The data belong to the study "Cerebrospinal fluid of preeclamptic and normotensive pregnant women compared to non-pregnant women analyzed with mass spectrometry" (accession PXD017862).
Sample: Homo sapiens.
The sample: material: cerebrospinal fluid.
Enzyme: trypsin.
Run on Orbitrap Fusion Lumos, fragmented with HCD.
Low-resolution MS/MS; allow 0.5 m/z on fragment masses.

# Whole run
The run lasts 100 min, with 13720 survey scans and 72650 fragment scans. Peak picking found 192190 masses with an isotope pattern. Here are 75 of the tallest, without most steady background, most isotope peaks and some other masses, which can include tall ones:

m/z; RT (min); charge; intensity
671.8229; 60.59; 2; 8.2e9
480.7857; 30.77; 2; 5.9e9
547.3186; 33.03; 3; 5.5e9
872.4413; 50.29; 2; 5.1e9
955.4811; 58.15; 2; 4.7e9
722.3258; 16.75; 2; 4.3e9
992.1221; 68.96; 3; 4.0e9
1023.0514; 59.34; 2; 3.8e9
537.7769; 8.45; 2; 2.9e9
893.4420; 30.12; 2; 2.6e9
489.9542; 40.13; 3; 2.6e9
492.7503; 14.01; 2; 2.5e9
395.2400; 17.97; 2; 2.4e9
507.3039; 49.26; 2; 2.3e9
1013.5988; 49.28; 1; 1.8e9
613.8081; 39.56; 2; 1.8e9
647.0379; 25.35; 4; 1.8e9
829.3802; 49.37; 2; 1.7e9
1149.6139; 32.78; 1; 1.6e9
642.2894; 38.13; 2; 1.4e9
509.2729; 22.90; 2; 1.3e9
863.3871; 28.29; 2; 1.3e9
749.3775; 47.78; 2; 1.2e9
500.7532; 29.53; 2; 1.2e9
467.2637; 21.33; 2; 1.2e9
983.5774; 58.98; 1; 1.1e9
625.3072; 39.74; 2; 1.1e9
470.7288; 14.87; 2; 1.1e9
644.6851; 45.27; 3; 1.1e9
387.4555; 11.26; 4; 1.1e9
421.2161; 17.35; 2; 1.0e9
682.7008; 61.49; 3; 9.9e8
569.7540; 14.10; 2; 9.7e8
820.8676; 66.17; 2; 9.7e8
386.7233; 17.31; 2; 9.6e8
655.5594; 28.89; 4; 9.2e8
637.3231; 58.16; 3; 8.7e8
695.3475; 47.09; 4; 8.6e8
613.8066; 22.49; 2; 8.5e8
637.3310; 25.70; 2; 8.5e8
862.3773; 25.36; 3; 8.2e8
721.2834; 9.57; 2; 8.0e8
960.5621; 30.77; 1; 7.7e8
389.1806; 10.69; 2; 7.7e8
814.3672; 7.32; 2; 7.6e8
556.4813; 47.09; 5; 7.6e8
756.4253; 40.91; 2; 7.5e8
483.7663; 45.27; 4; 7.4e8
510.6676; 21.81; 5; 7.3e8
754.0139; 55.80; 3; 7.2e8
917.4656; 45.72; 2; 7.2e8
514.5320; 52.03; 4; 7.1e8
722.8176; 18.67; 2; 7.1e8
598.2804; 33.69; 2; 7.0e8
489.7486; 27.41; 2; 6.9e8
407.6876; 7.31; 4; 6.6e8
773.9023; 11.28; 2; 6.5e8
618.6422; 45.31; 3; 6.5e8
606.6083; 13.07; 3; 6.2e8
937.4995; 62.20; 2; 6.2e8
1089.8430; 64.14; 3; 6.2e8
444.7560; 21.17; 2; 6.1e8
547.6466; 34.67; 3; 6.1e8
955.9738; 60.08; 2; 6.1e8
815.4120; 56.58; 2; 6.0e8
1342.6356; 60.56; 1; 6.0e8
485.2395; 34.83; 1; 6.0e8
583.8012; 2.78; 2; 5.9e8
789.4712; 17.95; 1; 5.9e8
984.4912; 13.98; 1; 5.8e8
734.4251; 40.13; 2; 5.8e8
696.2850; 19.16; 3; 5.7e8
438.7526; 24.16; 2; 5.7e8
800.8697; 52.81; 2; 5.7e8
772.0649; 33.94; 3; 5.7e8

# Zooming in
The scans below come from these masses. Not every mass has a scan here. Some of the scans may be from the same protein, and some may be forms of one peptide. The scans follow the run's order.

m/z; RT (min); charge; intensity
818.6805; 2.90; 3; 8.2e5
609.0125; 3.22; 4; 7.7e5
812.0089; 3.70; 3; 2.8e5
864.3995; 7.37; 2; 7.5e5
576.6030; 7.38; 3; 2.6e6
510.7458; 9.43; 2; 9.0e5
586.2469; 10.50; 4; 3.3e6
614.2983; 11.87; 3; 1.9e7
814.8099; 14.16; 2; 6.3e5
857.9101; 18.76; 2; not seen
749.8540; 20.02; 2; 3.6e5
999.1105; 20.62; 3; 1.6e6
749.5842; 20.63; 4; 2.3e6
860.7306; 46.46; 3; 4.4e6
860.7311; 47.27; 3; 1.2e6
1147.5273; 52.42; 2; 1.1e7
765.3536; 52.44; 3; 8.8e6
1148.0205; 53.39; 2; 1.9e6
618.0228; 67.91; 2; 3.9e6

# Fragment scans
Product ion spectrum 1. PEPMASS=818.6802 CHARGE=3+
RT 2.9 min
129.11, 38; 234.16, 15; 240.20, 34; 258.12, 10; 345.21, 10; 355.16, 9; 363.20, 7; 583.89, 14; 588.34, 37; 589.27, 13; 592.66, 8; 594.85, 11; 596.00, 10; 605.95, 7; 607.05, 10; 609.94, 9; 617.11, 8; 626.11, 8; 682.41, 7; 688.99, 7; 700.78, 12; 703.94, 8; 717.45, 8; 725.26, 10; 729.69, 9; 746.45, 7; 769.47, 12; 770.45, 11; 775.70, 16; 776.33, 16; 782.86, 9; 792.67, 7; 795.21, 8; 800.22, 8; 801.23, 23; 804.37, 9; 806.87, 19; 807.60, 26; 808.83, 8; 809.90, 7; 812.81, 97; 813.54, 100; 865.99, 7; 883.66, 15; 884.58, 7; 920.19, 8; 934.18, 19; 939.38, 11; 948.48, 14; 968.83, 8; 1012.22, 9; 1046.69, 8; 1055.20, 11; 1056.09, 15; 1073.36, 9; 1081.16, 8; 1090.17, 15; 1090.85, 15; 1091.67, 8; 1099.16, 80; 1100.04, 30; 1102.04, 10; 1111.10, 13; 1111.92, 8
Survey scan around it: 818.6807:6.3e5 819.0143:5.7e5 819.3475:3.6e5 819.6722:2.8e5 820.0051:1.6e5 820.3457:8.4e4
First choice: no peptide assigned

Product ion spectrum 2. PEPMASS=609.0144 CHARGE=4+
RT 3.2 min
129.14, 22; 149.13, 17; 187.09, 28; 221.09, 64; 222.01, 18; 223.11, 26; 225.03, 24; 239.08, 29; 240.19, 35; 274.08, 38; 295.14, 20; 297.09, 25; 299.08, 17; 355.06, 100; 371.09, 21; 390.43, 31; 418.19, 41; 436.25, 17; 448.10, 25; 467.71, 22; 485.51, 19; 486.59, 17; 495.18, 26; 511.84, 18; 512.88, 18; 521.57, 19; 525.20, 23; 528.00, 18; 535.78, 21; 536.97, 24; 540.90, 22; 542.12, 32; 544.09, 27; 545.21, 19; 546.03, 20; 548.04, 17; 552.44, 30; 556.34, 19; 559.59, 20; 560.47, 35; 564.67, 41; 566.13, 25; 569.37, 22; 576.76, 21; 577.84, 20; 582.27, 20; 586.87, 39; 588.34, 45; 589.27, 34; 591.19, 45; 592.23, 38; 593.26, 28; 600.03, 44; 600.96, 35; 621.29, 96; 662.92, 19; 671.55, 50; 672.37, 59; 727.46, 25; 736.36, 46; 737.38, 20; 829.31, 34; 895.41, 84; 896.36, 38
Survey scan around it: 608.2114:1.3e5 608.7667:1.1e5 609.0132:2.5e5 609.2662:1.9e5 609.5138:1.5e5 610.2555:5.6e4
First choice: EKSSQESGEETGSQENHPQ(deam)ESK (prob. 35%) or EKSSQESGEETGSQEN(deam)HPQESK (prob. 15%) or EKSSQESGEETGSQ(deam)ENHPQESK (prob. 15%)
The doubt is over which residue is modified.
Source protein: Secretogranin-1 (CHGB, P05060), if the peptide is right
Peak labels for the first candidate:
y11++ 621.29
y13++ 736.36
y15++ 829.31
y1-H2O 129.14
y5++ 295.14

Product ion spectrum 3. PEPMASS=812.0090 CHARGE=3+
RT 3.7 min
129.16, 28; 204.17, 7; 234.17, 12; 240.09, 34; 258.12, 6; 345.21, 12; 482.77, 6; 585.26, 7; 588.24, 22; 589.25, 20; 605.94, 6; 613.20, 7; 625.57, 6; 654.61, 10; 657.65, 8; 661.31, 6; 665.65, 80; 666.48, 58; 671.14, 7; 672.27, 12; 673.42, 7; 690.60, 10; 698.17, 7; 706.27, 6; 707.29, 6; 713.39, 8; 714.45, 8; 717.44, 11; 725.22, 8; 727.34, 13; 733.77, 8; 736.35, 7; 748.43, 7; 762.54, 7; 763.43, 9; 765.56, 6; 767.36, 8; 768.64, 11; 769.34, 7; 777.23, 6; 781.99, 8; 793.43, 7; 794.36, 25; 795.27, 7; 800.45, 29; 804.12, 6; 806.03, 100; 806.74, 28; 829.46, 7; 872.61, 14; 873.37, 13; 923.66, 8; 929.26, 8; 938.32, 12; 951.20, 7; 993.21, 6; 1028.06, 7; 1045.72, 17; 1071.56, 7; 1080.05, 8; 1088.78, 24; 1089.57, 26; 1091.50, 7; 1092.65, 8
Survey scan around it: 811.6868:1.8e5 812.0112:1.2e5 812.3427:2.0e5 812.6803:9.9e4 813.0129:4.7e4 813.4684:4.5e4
First choice: EKSSQ(deam)ESGEETGSQ(deam)ENHPQESK (prob. 45%) or EKSSQ(deam)ESGEETGSQEN(deam)HPQESK (prob. 25%) or EKSSQESGEETGSQ(deam)EN(deam)HPQESK (prob. 15%)
The doubt is over which residue is modified.
Source protein: Secretogranin-1 (CHGB, P05060)
Peak labels for the first candidate:
precursor-H2O+++ 806.03
b2-H2O 240.09
y1-H2O 129.16
y20++ 1088.78
y5 588.24
y19++ 1045.72
y13-H2O++ 727.34
b6-H2O or y12++ 672.27
b3 345.21
y2 234.17
b10 or b20-NH3++ 1092.65
b14++ 733.77
y13++ 736.35
y15++ 829.46
b2 258.12
b7 777.23

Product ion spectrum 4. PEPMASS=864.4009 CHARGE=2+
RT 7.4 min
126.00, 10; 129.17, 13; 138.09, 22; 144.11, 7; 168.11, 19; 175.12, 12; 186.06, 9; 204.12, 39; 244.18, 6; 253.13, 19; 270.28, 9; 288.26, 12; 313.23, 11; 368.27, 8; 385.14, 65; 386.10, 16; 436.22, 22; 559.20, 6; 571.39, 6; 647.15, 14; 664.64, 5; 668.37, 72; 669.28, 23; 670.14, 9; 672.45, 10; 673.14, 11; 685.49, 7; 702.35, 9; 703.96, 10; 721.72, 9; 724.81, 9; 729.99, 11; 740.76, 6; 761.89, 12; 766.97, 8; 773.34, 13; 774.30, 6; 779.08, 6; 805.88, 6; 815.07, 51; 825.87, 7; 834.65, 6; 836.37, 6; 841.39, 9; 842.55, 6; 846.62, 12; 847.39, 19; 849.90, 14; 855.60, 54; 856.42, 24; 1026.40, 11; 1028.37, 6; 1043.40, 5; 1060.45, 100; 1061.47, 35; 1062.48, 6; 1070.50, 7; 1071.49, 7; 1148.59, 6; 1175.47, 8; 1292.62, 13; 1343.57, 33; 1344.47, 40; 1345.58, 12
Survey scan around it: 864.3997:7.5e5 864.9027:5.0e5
First choice: LRDPADASEAHESSSR (prob. 99%)
Source protein: Secretogranin-1 (CHGB, P05060)
Peak labels:
y10 1060.45
b6 668.37
b3 385.14
precursor-H2O++ 855.60
y10 isotope 1061.47
y13 1343.57
b6 isotope 669.28
y4 436.22
b2-NH3 253.13
b3 isotope 386.10
b12 1292.62
y7 773.34
y1 175.12
b10 1026.40
y14++ 729.99
y13++ 672.45
b2 270.28
y6 702.35
b3-NH3 368.27
y11 1175.47
y7 isotope 774.30
y2-H2O 244.18
y10-NH3 1043.40

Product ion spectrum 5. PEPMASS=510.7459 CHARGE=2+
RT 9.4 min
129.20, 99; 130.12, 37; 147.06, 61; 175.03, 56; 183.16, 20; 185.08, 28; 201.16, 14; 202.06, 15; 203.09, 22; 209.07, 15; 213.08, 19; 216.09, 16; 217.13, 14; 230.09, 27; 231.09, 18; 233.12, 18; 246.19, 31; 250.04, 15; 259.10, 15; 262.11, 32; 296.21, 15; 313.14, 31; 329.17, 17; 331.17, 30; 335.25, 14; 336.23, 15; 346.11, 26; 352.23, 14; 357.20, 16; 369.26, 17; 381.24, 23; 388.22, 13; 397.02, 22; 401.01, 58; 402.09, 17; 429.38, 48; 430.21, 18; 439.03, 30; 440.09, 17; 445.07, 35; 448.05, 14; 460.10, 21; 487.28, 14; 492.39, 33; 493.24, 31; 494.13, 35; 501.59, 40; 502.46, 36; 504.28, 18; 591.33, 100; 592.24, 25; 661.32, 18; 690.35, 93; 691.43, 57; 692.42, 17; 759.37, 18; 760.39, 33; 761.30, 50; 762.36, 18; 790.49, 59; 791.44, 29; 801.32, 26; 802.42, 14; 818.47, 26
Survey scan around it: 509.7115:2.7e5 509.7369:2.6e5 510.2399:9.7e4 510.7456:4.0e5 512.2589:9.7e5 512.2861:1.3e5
First choice: DSQVSEEVK (prob. 99%)
Source protein: Secretogranin-1 (CHGB, P05060)
Peak labels:
y5 591.33
y1-H2O 129.20
y6 690.35
y1 147.06
a2 175.03
precursor-H2O++ 501.59
y2 246.19
b3-H2O 313.14
b3 331.17
b2-H2O 185.08
y7 818.47
y5 isotope 592.24
b2 203.09
y4 504.28
y3-H2O 357.20
y5++ 296.21
y4-NH3 487.28

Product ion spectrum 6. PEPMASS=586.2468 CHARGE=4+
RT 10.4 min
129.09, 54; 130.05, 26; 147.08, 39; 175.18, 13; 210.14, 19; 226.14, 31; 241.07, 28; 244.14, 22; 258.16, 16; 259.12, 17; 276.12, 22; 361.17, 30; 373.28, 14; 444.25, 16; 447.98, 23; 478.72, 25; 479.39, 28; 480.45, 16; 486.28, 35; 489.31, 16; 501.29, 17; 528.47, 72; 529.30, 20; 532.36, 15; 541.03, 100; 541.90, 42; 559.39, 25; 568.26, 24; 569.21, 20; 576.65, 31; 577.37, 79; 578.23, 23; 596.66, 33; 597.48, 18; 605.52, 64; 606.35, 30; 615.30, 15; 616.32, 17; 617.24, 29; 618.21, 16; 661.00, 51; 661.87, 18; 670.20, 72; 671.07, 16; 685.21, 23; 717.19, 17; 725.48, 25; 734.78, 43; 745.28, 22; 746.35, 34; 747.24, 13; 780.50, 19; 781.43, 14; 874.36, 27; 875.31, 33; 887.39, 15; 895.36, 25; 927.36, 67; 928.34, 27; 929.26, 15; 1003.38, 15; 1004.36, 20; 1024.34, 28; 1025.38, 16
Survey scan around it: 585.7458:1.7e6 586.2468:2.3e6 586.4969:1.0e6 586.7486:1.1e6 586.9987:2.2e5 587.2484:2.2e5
First choice: SQREDEEEEEGENYQ(deam)KGER (prob. 60%) or SQREDEEEEEGEN(deam)YQKGER (prob. 35%)
The doubt is over which residue is modified.
Source protein: Secretogranin-1 (CHGB, P05060)
Peak labels for the first candidate:
y9++ 541.03
y11++ 670.20
b15++ 927.36
y10++ 605.52
y12++ 734.78
y14+++ 576.65
y3 361.17
y8 1024.34
b7 874.36
y7 895.36
b6 745.28
b5 616.32
b4 501.29
y4 489.31
y8 isotope 1025.38
b8 1003.38
b6++ 373.28
y1 175.18

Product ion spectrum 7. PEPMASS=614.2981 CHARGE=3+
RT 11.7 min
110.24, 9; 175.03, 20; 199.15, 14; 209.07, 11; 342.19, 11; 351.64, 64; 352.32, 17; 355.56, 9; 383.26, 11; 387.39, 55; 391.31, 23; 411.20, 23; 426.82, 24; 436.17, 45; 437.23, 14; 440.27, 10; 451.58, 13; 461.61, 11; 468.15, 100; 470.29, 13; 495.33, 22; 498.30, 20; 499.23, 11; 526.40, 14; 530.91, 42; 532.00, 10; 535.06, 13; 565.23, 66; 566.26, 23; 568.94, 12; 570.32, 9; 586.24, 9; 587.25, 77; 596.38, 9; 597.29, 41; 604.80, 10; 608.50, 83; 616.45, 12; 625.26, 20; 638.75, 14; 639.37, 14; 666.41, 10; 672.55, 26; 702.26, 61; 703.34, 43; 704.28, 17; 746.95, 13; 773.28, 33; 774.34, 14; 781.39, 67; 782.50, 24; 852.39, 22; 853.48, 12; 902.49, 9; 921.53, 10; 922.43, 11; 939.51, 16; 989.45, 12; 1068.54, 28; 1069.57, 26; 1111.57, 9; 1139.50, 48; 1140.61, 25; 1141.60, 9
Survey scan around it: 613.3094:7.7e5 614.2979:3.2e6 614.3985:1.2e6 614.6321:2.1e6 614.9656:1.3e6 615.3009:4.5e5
Compared with scan 4, this peptide measures about 113.09 Da heavier. Recurring here: scan 4's y1, y4, y6, y7 and y13++. Shifted by that mass: that scan's b2 to 383.26 (b3 here), b3 to 498.30 (b4 here), b6 to 781.39 (b7 here), b10 to 1139.50 (b11 here).
First choice: LLRDPADASEAHESSSR (prob. 99%)
Source protein: Secretogranin-1 (CHGB, P05060)
Peak labels:
precursor-H2O+++ 608.50
b7 781.39
y5 565.23
y6++ 351.64
y6 702.26
y7++ 387.39
b11 1139.50
y4 436.17
y10++ 530.91
y7 773.28
b10 1068.54
y13++ 672.55
b11 isotope 1140.61
b8++ 426.82
b7 isotope 782.50
y5 isotope 566.26
b7++ 391.31
y9++ 495.33
b8 852.39
y1 175.03
b4 498.30
b9 939.51
b12++ 638.75
y4 isotope 437.23
y7 isotope 774.34
a2 199.15
b14++ 746.95
b9++ or a4 470.29
b10++ 535.06
y8++ 451.58
y9 989.45
b8 isotope 853.48
b2-H2O 209.07
b3 383.26
b6 666.41
y8 902.49
b11++ 570.32

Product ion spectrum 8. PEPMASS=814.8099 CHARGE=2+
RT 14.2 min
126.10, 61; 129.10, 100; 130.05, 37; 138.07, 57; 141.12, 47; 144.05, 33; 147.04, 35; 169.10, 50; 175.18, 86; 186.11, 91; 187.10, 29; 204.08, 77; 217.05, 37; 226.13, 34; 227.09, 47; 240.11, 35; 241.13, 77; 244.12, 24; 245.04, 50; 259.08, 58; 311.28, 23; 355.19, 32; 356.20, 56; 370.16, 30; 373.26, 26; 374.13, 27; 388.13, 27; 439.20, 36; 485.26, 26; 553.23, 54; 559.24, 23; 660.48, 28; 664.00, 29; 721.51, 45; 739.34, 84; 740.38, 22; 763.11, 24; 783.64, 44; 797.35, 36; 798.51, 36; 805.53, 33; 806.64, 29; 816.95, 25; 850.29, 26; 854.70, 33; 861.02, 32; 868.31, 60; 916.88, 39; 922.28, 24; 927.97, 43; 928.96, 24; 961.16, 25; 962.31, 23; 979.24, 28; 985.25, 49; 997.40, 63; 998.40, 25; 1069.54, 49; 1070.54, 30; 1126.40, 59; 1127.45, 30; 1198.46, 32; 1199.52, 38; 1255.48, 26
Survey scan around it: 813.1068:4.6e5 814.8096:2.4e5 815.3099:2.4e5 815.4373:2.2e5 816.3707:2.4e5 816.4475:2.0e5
First choice: EDEEEEEGENYQ(deam)K (prob. 98%)
Source protein: Secretogranin-1 (CHGB, P05060)
Peak labels:
y1-H2O 129.10
y6 739.34
y8 997.40
y7 868.31
y9 1126.40
y4 553.23
b2 245.04
b2-H2O 227.09
a2 217.05
y3 439.20
y1 147.04
precursor-H2O++ 805.53
y6++ 370.16
y9 isotope 1127.45
b3 374.13
b4-H2O 485.26
y7-H2O 850.29
y10 1255.48
y8 isotope 998.40
y6 isotope 740.38

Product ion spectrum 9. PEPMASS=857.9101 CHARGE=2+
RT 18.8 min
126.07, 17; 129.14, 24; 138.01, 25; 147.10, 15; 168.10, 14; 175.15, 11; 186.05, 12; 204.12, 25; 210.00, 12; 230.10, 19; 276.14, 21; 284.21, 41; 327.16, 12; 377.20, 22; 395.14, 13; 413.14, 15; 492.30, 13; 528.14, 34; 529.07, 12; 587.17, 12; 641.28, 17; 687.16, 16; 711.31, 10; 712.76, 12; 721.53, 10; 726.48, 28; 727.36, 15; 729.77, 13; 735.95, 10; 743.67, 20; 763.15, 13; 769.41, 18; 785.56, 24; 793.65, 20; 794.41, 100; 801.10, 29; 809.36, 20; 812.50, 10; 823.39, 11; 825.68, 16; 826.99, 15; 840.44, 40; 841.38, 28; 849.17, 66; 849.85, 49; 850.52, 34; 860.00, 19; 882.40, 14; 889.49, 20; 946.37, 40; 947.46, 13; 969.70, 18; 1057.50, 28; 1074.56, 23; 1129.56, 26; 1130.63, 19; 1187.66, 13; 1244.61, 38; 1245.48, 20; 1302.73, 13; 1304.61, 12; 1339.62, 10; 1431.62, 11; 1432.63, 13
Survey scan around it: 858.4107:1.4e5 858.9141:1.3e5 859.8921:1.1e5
First choice: PGEEDIQGPTKADTEK (prob. 99%)
Source protein: Secretogranin-1 (CHGB, P05060)
Peak labels:
precursor-H2O++ 849.17
precursor-NH3++ 849.85
b3 284.21
y9 946.37
b5 528.14
y10-NH3 1057.50
y1-H2O 129.14
y10 1074.56
y3 377.20
y2 276.14
b8-NH3 or y15++ 809.36
y8 889.49
b7 769.41
b6 641.28
b4 413.14
y1 147.10
y9 isotope 947.46
y12 1302.73
y4 492.30
y11 1187.66
b4-H2O 395.14
b5 isotope 529.07
y13 1431.62

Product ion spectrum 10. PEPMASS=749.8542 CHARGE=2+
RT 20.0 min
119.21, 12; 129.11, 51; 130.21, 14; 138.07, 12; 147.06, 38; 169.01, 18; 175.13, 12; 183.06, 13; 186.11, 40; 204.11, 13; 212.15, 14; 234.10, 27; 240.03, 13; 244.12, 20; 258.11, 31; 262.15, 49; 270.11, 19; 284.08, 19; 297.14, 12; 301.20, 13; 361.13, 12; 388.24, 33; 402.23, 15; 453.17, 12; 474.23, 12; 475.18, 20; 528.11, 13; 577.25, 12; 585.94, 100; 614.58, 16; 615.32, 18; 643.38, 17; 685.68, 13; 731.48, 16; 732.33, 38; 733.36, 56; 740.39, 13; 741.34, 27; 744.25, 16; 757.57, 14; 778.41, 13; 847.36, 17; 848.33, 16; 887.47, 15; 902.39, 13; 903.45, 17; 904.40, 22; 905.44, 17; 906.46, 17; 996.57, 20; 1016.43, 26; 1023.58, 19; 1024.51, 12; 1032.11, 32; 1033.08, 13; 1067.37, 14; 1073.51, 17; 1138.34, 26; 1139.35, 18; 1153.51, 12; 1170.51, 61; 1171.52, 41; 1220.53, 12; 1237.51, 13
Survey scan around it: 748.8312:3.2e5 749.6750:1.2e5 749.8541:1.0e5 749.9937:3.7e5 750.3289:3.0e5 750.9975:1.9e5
First choice: EAGAPGEEDIQGPTK (prob. 99%)
Source protein: Secretogranin-1 (CHGB, P05060)
Peak labels:
y11++ 585.94
y11 1170.51
y1-H2O 129.11
y11 isotope 1171.52
y1 147.06
b3 258.11
y9 1016.43
y6 643.38
y10 1073.51
y8 887.47
y4 402.23
b2-H2O 183.06
b3-H2O 240.03
a4 301.20
y7-H2O 740.39
y11-NH3 1153.51

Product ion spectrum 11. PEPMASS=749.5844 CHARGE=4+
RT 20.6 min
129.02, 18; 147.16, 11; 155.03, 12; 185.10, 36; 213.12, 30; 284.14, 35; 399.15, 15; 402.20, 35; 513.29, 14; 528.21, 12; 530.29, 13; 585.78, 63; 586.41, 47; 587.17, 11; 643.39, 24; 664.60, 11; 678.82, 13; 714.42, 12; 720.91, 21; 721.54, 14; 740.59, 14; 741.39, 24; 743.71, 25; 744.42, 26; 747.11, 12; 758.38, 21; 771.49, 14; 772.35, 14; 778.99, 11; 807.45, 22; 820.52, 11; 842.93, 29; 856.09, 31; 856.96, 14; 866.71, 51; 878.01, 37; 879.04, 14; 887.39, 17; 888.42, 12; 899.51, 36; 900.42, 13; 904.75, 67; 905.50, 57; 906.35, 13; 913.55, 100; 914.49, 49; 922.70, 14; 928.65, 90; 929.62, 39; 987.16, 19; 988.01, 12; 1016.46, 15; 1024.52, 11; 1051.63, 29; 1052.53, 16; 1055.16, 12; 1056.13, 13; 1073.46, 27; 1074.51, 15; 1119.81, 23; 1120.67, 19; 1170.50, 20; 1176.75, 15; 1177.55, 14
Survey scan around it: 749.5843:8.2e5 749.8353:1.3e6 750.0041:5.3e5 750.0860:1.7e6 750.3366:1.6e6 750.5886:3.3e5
Against scan 10, the neutral mass is about 1496.61 Da heavier. Recurring here: scan 10's y1, y4, y6, y8, y9, y10 and y11.
First choice: DPADASEAHESSSRGEAGAPGEEDIQGPTK (prob. 99%)
Source protein: Secretogranin-1 (CHGB, P05060)
Peak labels:
b19++ 913.55
y28+++ 928.65
b18+++ or y11++ 585.78
y26+++ 866.71
b18++ 878.01
a2 185.10
b3 284.14
y4 402.20
b2 213.12
y21++ 1051.63
y25+++ 842.93
y10 1073.46
y6 643.39
b23++ or y22++ 1119.81
y7 758.38
b14++ 720.91
y11 1170.50
y20++ 987.16
y8 887.39
b4 399.15
y9 1016.46
y10 isotope 1074.51
y5-NH3 513.29
y5 530.29
y8 isotope 888.42
b22++ 1055.16
y1 147.16

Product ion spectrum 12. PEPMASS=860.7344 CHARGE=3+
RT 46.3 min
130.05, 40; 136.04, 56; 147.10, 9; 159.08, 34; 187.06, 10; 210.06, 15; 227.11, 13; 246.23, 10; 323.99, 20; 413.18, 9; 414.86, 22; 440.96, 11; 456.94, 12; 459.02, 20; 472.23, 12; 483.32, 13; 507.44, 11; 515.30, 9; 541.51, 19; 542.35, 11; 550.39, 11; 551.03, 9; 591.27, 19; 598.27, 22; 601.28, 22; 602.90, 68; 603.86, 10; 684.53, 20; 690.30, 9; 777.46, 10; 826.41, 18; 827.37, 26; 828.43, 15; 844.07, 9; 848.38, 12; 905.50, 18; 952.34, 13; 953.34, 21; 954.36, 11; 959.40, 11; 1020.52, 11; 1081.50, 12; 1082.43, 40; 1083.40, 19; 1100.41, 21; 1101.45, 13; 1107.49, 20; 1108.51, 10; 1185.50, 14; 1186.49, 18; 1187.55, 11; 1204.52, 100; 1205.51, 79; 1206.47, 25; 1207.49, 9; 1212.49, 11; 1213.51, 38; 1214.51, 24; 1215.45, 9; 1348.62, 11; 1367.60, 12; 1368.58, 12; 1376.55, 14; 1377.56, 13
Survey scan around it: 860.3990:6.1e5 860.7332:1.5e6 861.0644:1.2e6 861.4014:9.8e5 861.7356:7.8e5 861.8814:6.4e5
Relative to scan 5, the neutral mass is about 1559.70 Da heavier. Shared peaks include that scan's y1, y2, y5 and y6.
First choice: ERADEPQ(deam)WSLYPSDSQVSEEVK (prob. 65%) or ERADEPQWSLYPSDSQVSEEVK at M+1 (prob. 25%)
Deamidation and a 13C precursor both add about 1 Da.
Source protein: Secretogranin-1 (CHGB, P05060)
Peak labels for the first candidate:
y11 1204.52
y11 isotope 1205.51
y11++ 602.90
immonium Y 136.04
y1-NH3 130.05
b9-H2O 1082.43
b10 1213.51
immonium W 159.08
b7 827.37
b10 isotope 1214.51
b5 601.28
b9 1100.41
y12++ 684.53
y10 1107.49
y5 591.27
y11-H2O 1186.49
y8 905.50
b7 isotope 828.43
b11 1376.55
a10 1185.50
b11 isotope 1377.56
b9 isotope 1101.45
b4 472.23
y12 1367.60
y12 isotope 1368.58
y11-H2O isotope 1187.55
y9 1020.52
b8++ 507.44
y10 isotope 1108.51
y2 246.23
y1 147.10
y6 690.30

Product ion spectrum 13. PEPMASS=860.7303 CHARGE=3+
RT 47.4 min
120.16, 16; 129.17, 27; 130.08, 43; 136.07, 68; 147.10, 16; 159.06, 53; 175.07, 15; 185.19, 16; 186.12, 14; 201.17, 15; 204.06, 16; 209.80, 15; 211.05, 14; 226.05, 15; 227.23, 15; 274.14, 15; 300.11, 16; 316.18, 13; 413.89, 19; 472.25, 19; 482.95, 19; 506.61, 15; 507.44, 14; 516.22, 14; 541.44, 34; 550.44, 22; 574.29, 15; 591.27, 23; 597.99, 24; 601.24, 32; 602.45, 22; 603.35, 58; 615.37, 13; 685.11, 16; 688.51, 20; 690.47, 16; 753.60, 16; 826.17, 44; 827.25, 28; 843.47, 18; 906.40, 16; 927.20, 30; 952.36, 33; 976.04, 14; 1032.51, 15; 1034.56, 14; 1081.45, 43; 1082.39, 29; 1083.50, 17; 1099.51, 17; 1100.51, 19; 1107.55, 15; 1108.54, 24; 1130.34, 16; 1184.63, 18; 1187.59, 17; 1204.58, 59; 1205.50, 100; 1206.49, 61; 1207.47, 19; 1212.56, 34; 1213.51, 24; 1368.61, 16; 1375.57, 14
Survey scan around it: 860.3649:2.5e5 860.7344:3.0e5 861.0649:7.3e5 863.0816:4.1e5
First choice: ERADEPQWSLYPSDSQ(deam)VSEEVK (prob. 40%)
Source protein: Secretogranin-1 (CHGB, P05060), if the peptide is right
Peak labels:
y11 1205.50
immonium Y 136.07
y11 isotope 1206.49
y11++ 603.35
immonium W 159.06
b9-H2O 1081.45
y1-NH3 130.08
b10 1212.56
b5 601.24
y1-H2O 129.17
y10 1108.54
b10 isotope 1213.51
y5 591.27
b9++ 550.44
b11++ 688.51
b4 472.25
b7++ 413.89
b9 1099.51
y1 147.10
y6 690.47
y12++ 685.11
y12 1368.61
y8 906.40
y5-NH3 574.29
b11 1375.57

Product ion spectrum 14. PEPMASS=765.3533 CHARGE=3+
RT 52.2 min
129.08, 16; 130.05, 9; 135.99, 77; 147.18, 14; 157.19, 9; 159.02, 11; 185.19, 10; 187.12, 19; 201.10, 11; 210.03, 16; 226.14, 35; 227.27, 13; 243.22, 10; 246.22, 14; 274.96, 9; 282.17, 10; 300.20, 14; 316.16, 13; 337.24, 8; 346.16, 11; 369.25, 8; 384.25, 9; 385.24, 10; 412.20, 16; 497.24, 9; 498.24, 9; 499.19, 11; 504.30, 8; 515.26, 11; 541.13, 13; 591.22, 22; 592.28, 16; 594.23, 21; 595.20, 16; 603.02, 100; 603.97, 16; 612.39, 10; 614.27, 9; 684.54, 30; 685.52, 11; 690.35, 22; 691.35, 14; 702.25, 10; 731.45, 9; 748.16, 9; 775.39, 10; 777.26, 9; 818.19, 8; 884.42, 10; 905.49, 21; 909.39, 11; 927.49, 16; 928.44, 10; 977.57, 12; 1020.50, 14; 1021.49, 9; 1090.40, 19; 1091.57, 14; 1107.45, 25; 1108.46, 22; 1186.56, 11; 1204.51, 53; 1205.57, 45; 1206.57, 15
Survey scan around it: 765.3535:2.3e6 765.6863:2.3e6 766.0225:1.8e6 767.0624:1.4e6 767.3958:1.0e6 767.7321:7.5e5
Relative to scan 5, the neutral mass is about 1273.56 Da heavier. Shared peaks include that scan's y1, y2, y4, y5 and y6.
First choice: ADEPQWSLYPSDSQVSEEVK (prob. 99%)
Source protein: Secretogranin-1 (CHGB, P05060)
Peak labels:
y11++ 603.02
immonium Y 135.99
y11 1204.51
y11 isotope 1205.57
y12++ 684.54
y10 1107.45
y5 591.22
y6 690.35
y10 isotope 1108.46
y8 905.49
b2 187.12
b9 1090.40
y1-H2O 129.08
b8 927.49
y1 147.18
b9 isotope 1091.57
y2 246.22
y9 1020.50
b5 541.13
b3 316.16
b8-H2O 909.39
b8 isotope 928.44
y9 isotope 1021.49
y4 504.30

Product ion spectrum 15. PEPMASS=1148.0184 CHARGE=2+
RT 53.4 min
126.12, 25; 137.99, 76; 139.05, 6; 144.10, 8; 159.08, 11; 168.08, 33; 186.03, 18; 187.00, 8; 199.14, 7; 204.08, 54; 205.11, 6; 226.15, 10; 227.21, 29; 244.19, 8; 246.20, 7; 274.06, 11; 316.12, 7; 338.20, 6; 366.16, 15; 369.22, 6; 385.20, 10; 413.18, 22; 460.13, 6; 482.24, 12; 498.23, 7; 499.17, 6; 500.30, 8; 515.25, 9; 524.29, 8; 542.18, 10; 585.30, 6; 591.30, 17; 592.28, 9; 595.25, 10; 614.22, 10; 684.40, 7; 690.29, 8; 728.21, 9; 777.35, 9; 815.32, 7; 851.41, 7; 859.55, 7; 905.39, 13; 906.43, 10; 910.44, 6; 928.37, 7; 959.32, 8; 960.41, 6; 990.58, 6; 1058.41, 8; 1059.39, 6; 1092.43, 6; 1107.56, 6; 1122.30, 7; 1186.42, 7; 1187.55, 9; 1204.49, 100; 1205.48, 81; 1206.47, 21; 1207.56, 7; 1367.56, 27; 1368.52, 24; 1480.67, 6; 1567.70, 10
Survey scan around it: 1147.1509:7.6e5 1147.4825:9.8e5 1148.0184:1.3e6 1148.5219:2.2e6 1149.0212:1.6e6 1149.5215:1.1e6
Against scan 14, the neutral mass is about 0.98 Da heavier. Shared peaks include that scan's b3, y2, y5, y6, y8, y10, y11 and y12++.
First choice: ADEPQ(deam)WSLYPSDSQVSEEVK (prob. 99%)
Source protein: Secretogranin-1 (CHGB, P05060)
Peak labels:
y11 1204.49
y11 isotope 1205.48
y12 1367.56
y12 isotope 1368.52
b4 413.18
y5 591.30
y8 905.39
a4 385.20
b5 542.18
y14 1567.70
b6 728.21
y11-NH3 1187.55
b5-H2O 524.29
y6 690.29
b2 187.00
b3 316.12
b7 815.32
b8 928.37
y11-H2O 1186.42
y2 246.20
y12++ 684.40
y17++ 990.58
y13 1480.67
b8-H2O 910.44
y10 1107.56

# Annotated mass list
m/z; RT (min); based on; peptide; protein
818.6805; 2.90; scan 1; unknown; -
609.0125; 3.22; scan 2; EKSSQESGEETGSQENHPQ(deam)ESK (only a guess); CHGB, if the peptide is right
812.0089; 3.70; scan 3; EKSSQ(deam)ESGEETGSQ(deam)ENHPQESK (site uncertain); CHGB
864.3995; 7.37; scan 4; LRDPADASEAHESSSR; CHGB
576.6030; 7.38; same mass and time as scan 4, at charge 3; LRDPADASEAHESSSR; CHGB
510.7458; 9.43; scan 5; DSQVSEEVK; CHGB
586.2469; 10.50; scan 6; SQREDEEEEEGENYQ(deam)KGER (site uncertain); CHGB
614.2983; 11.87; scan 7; LLRDPADASEAHESSSR; CHGB
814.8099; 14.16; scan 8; EDEEEEEGENYQ(deam)K; CHGB
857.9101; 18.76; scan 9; PGEEDIQGPTKADTEK; CHGB
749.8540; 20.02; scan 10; EAGAPGEEDIQGPTK; CHGB
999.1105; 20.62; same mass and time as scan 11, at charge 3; DPADASEAHESSSRGEAGAPGEEDIQGPTK; CHGB
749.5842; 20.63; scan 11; DPADASEAHESSSRGEAGAPGEEDIQGPTK; CHGB
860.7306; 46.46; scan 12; ERADEPQ(deam)WSLYPSDSQVSEEVK (uncertain); CHGB
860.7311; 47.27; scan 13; ERADEPQWSLYPSDSQ(deam)VSEEVK (only a guess); CHGB, if the peptide is right
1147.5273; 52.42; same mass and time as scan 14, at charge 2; ADEPQWSLYPSDSQVSEEVK; CHGB
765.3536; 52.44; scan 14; ADEPQWSLYPSDSQVSEEVK; CHGB
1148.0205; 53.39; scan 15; ADEPQ(deam)WSLYPSDSQVSEEVK; CHGB
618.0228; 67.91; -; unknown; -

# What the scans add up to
- Scans 3, 4, 5, 6, 7, 8, 9, 10, 11, 12, 14 and 15: 11 peptides of Secretogranin-1 (CHGB, P05060). These scans cover residues 85-122, 132-153, 160-178 and 233-254 of its 677 residues. Scans 2 and 13 may belong here too.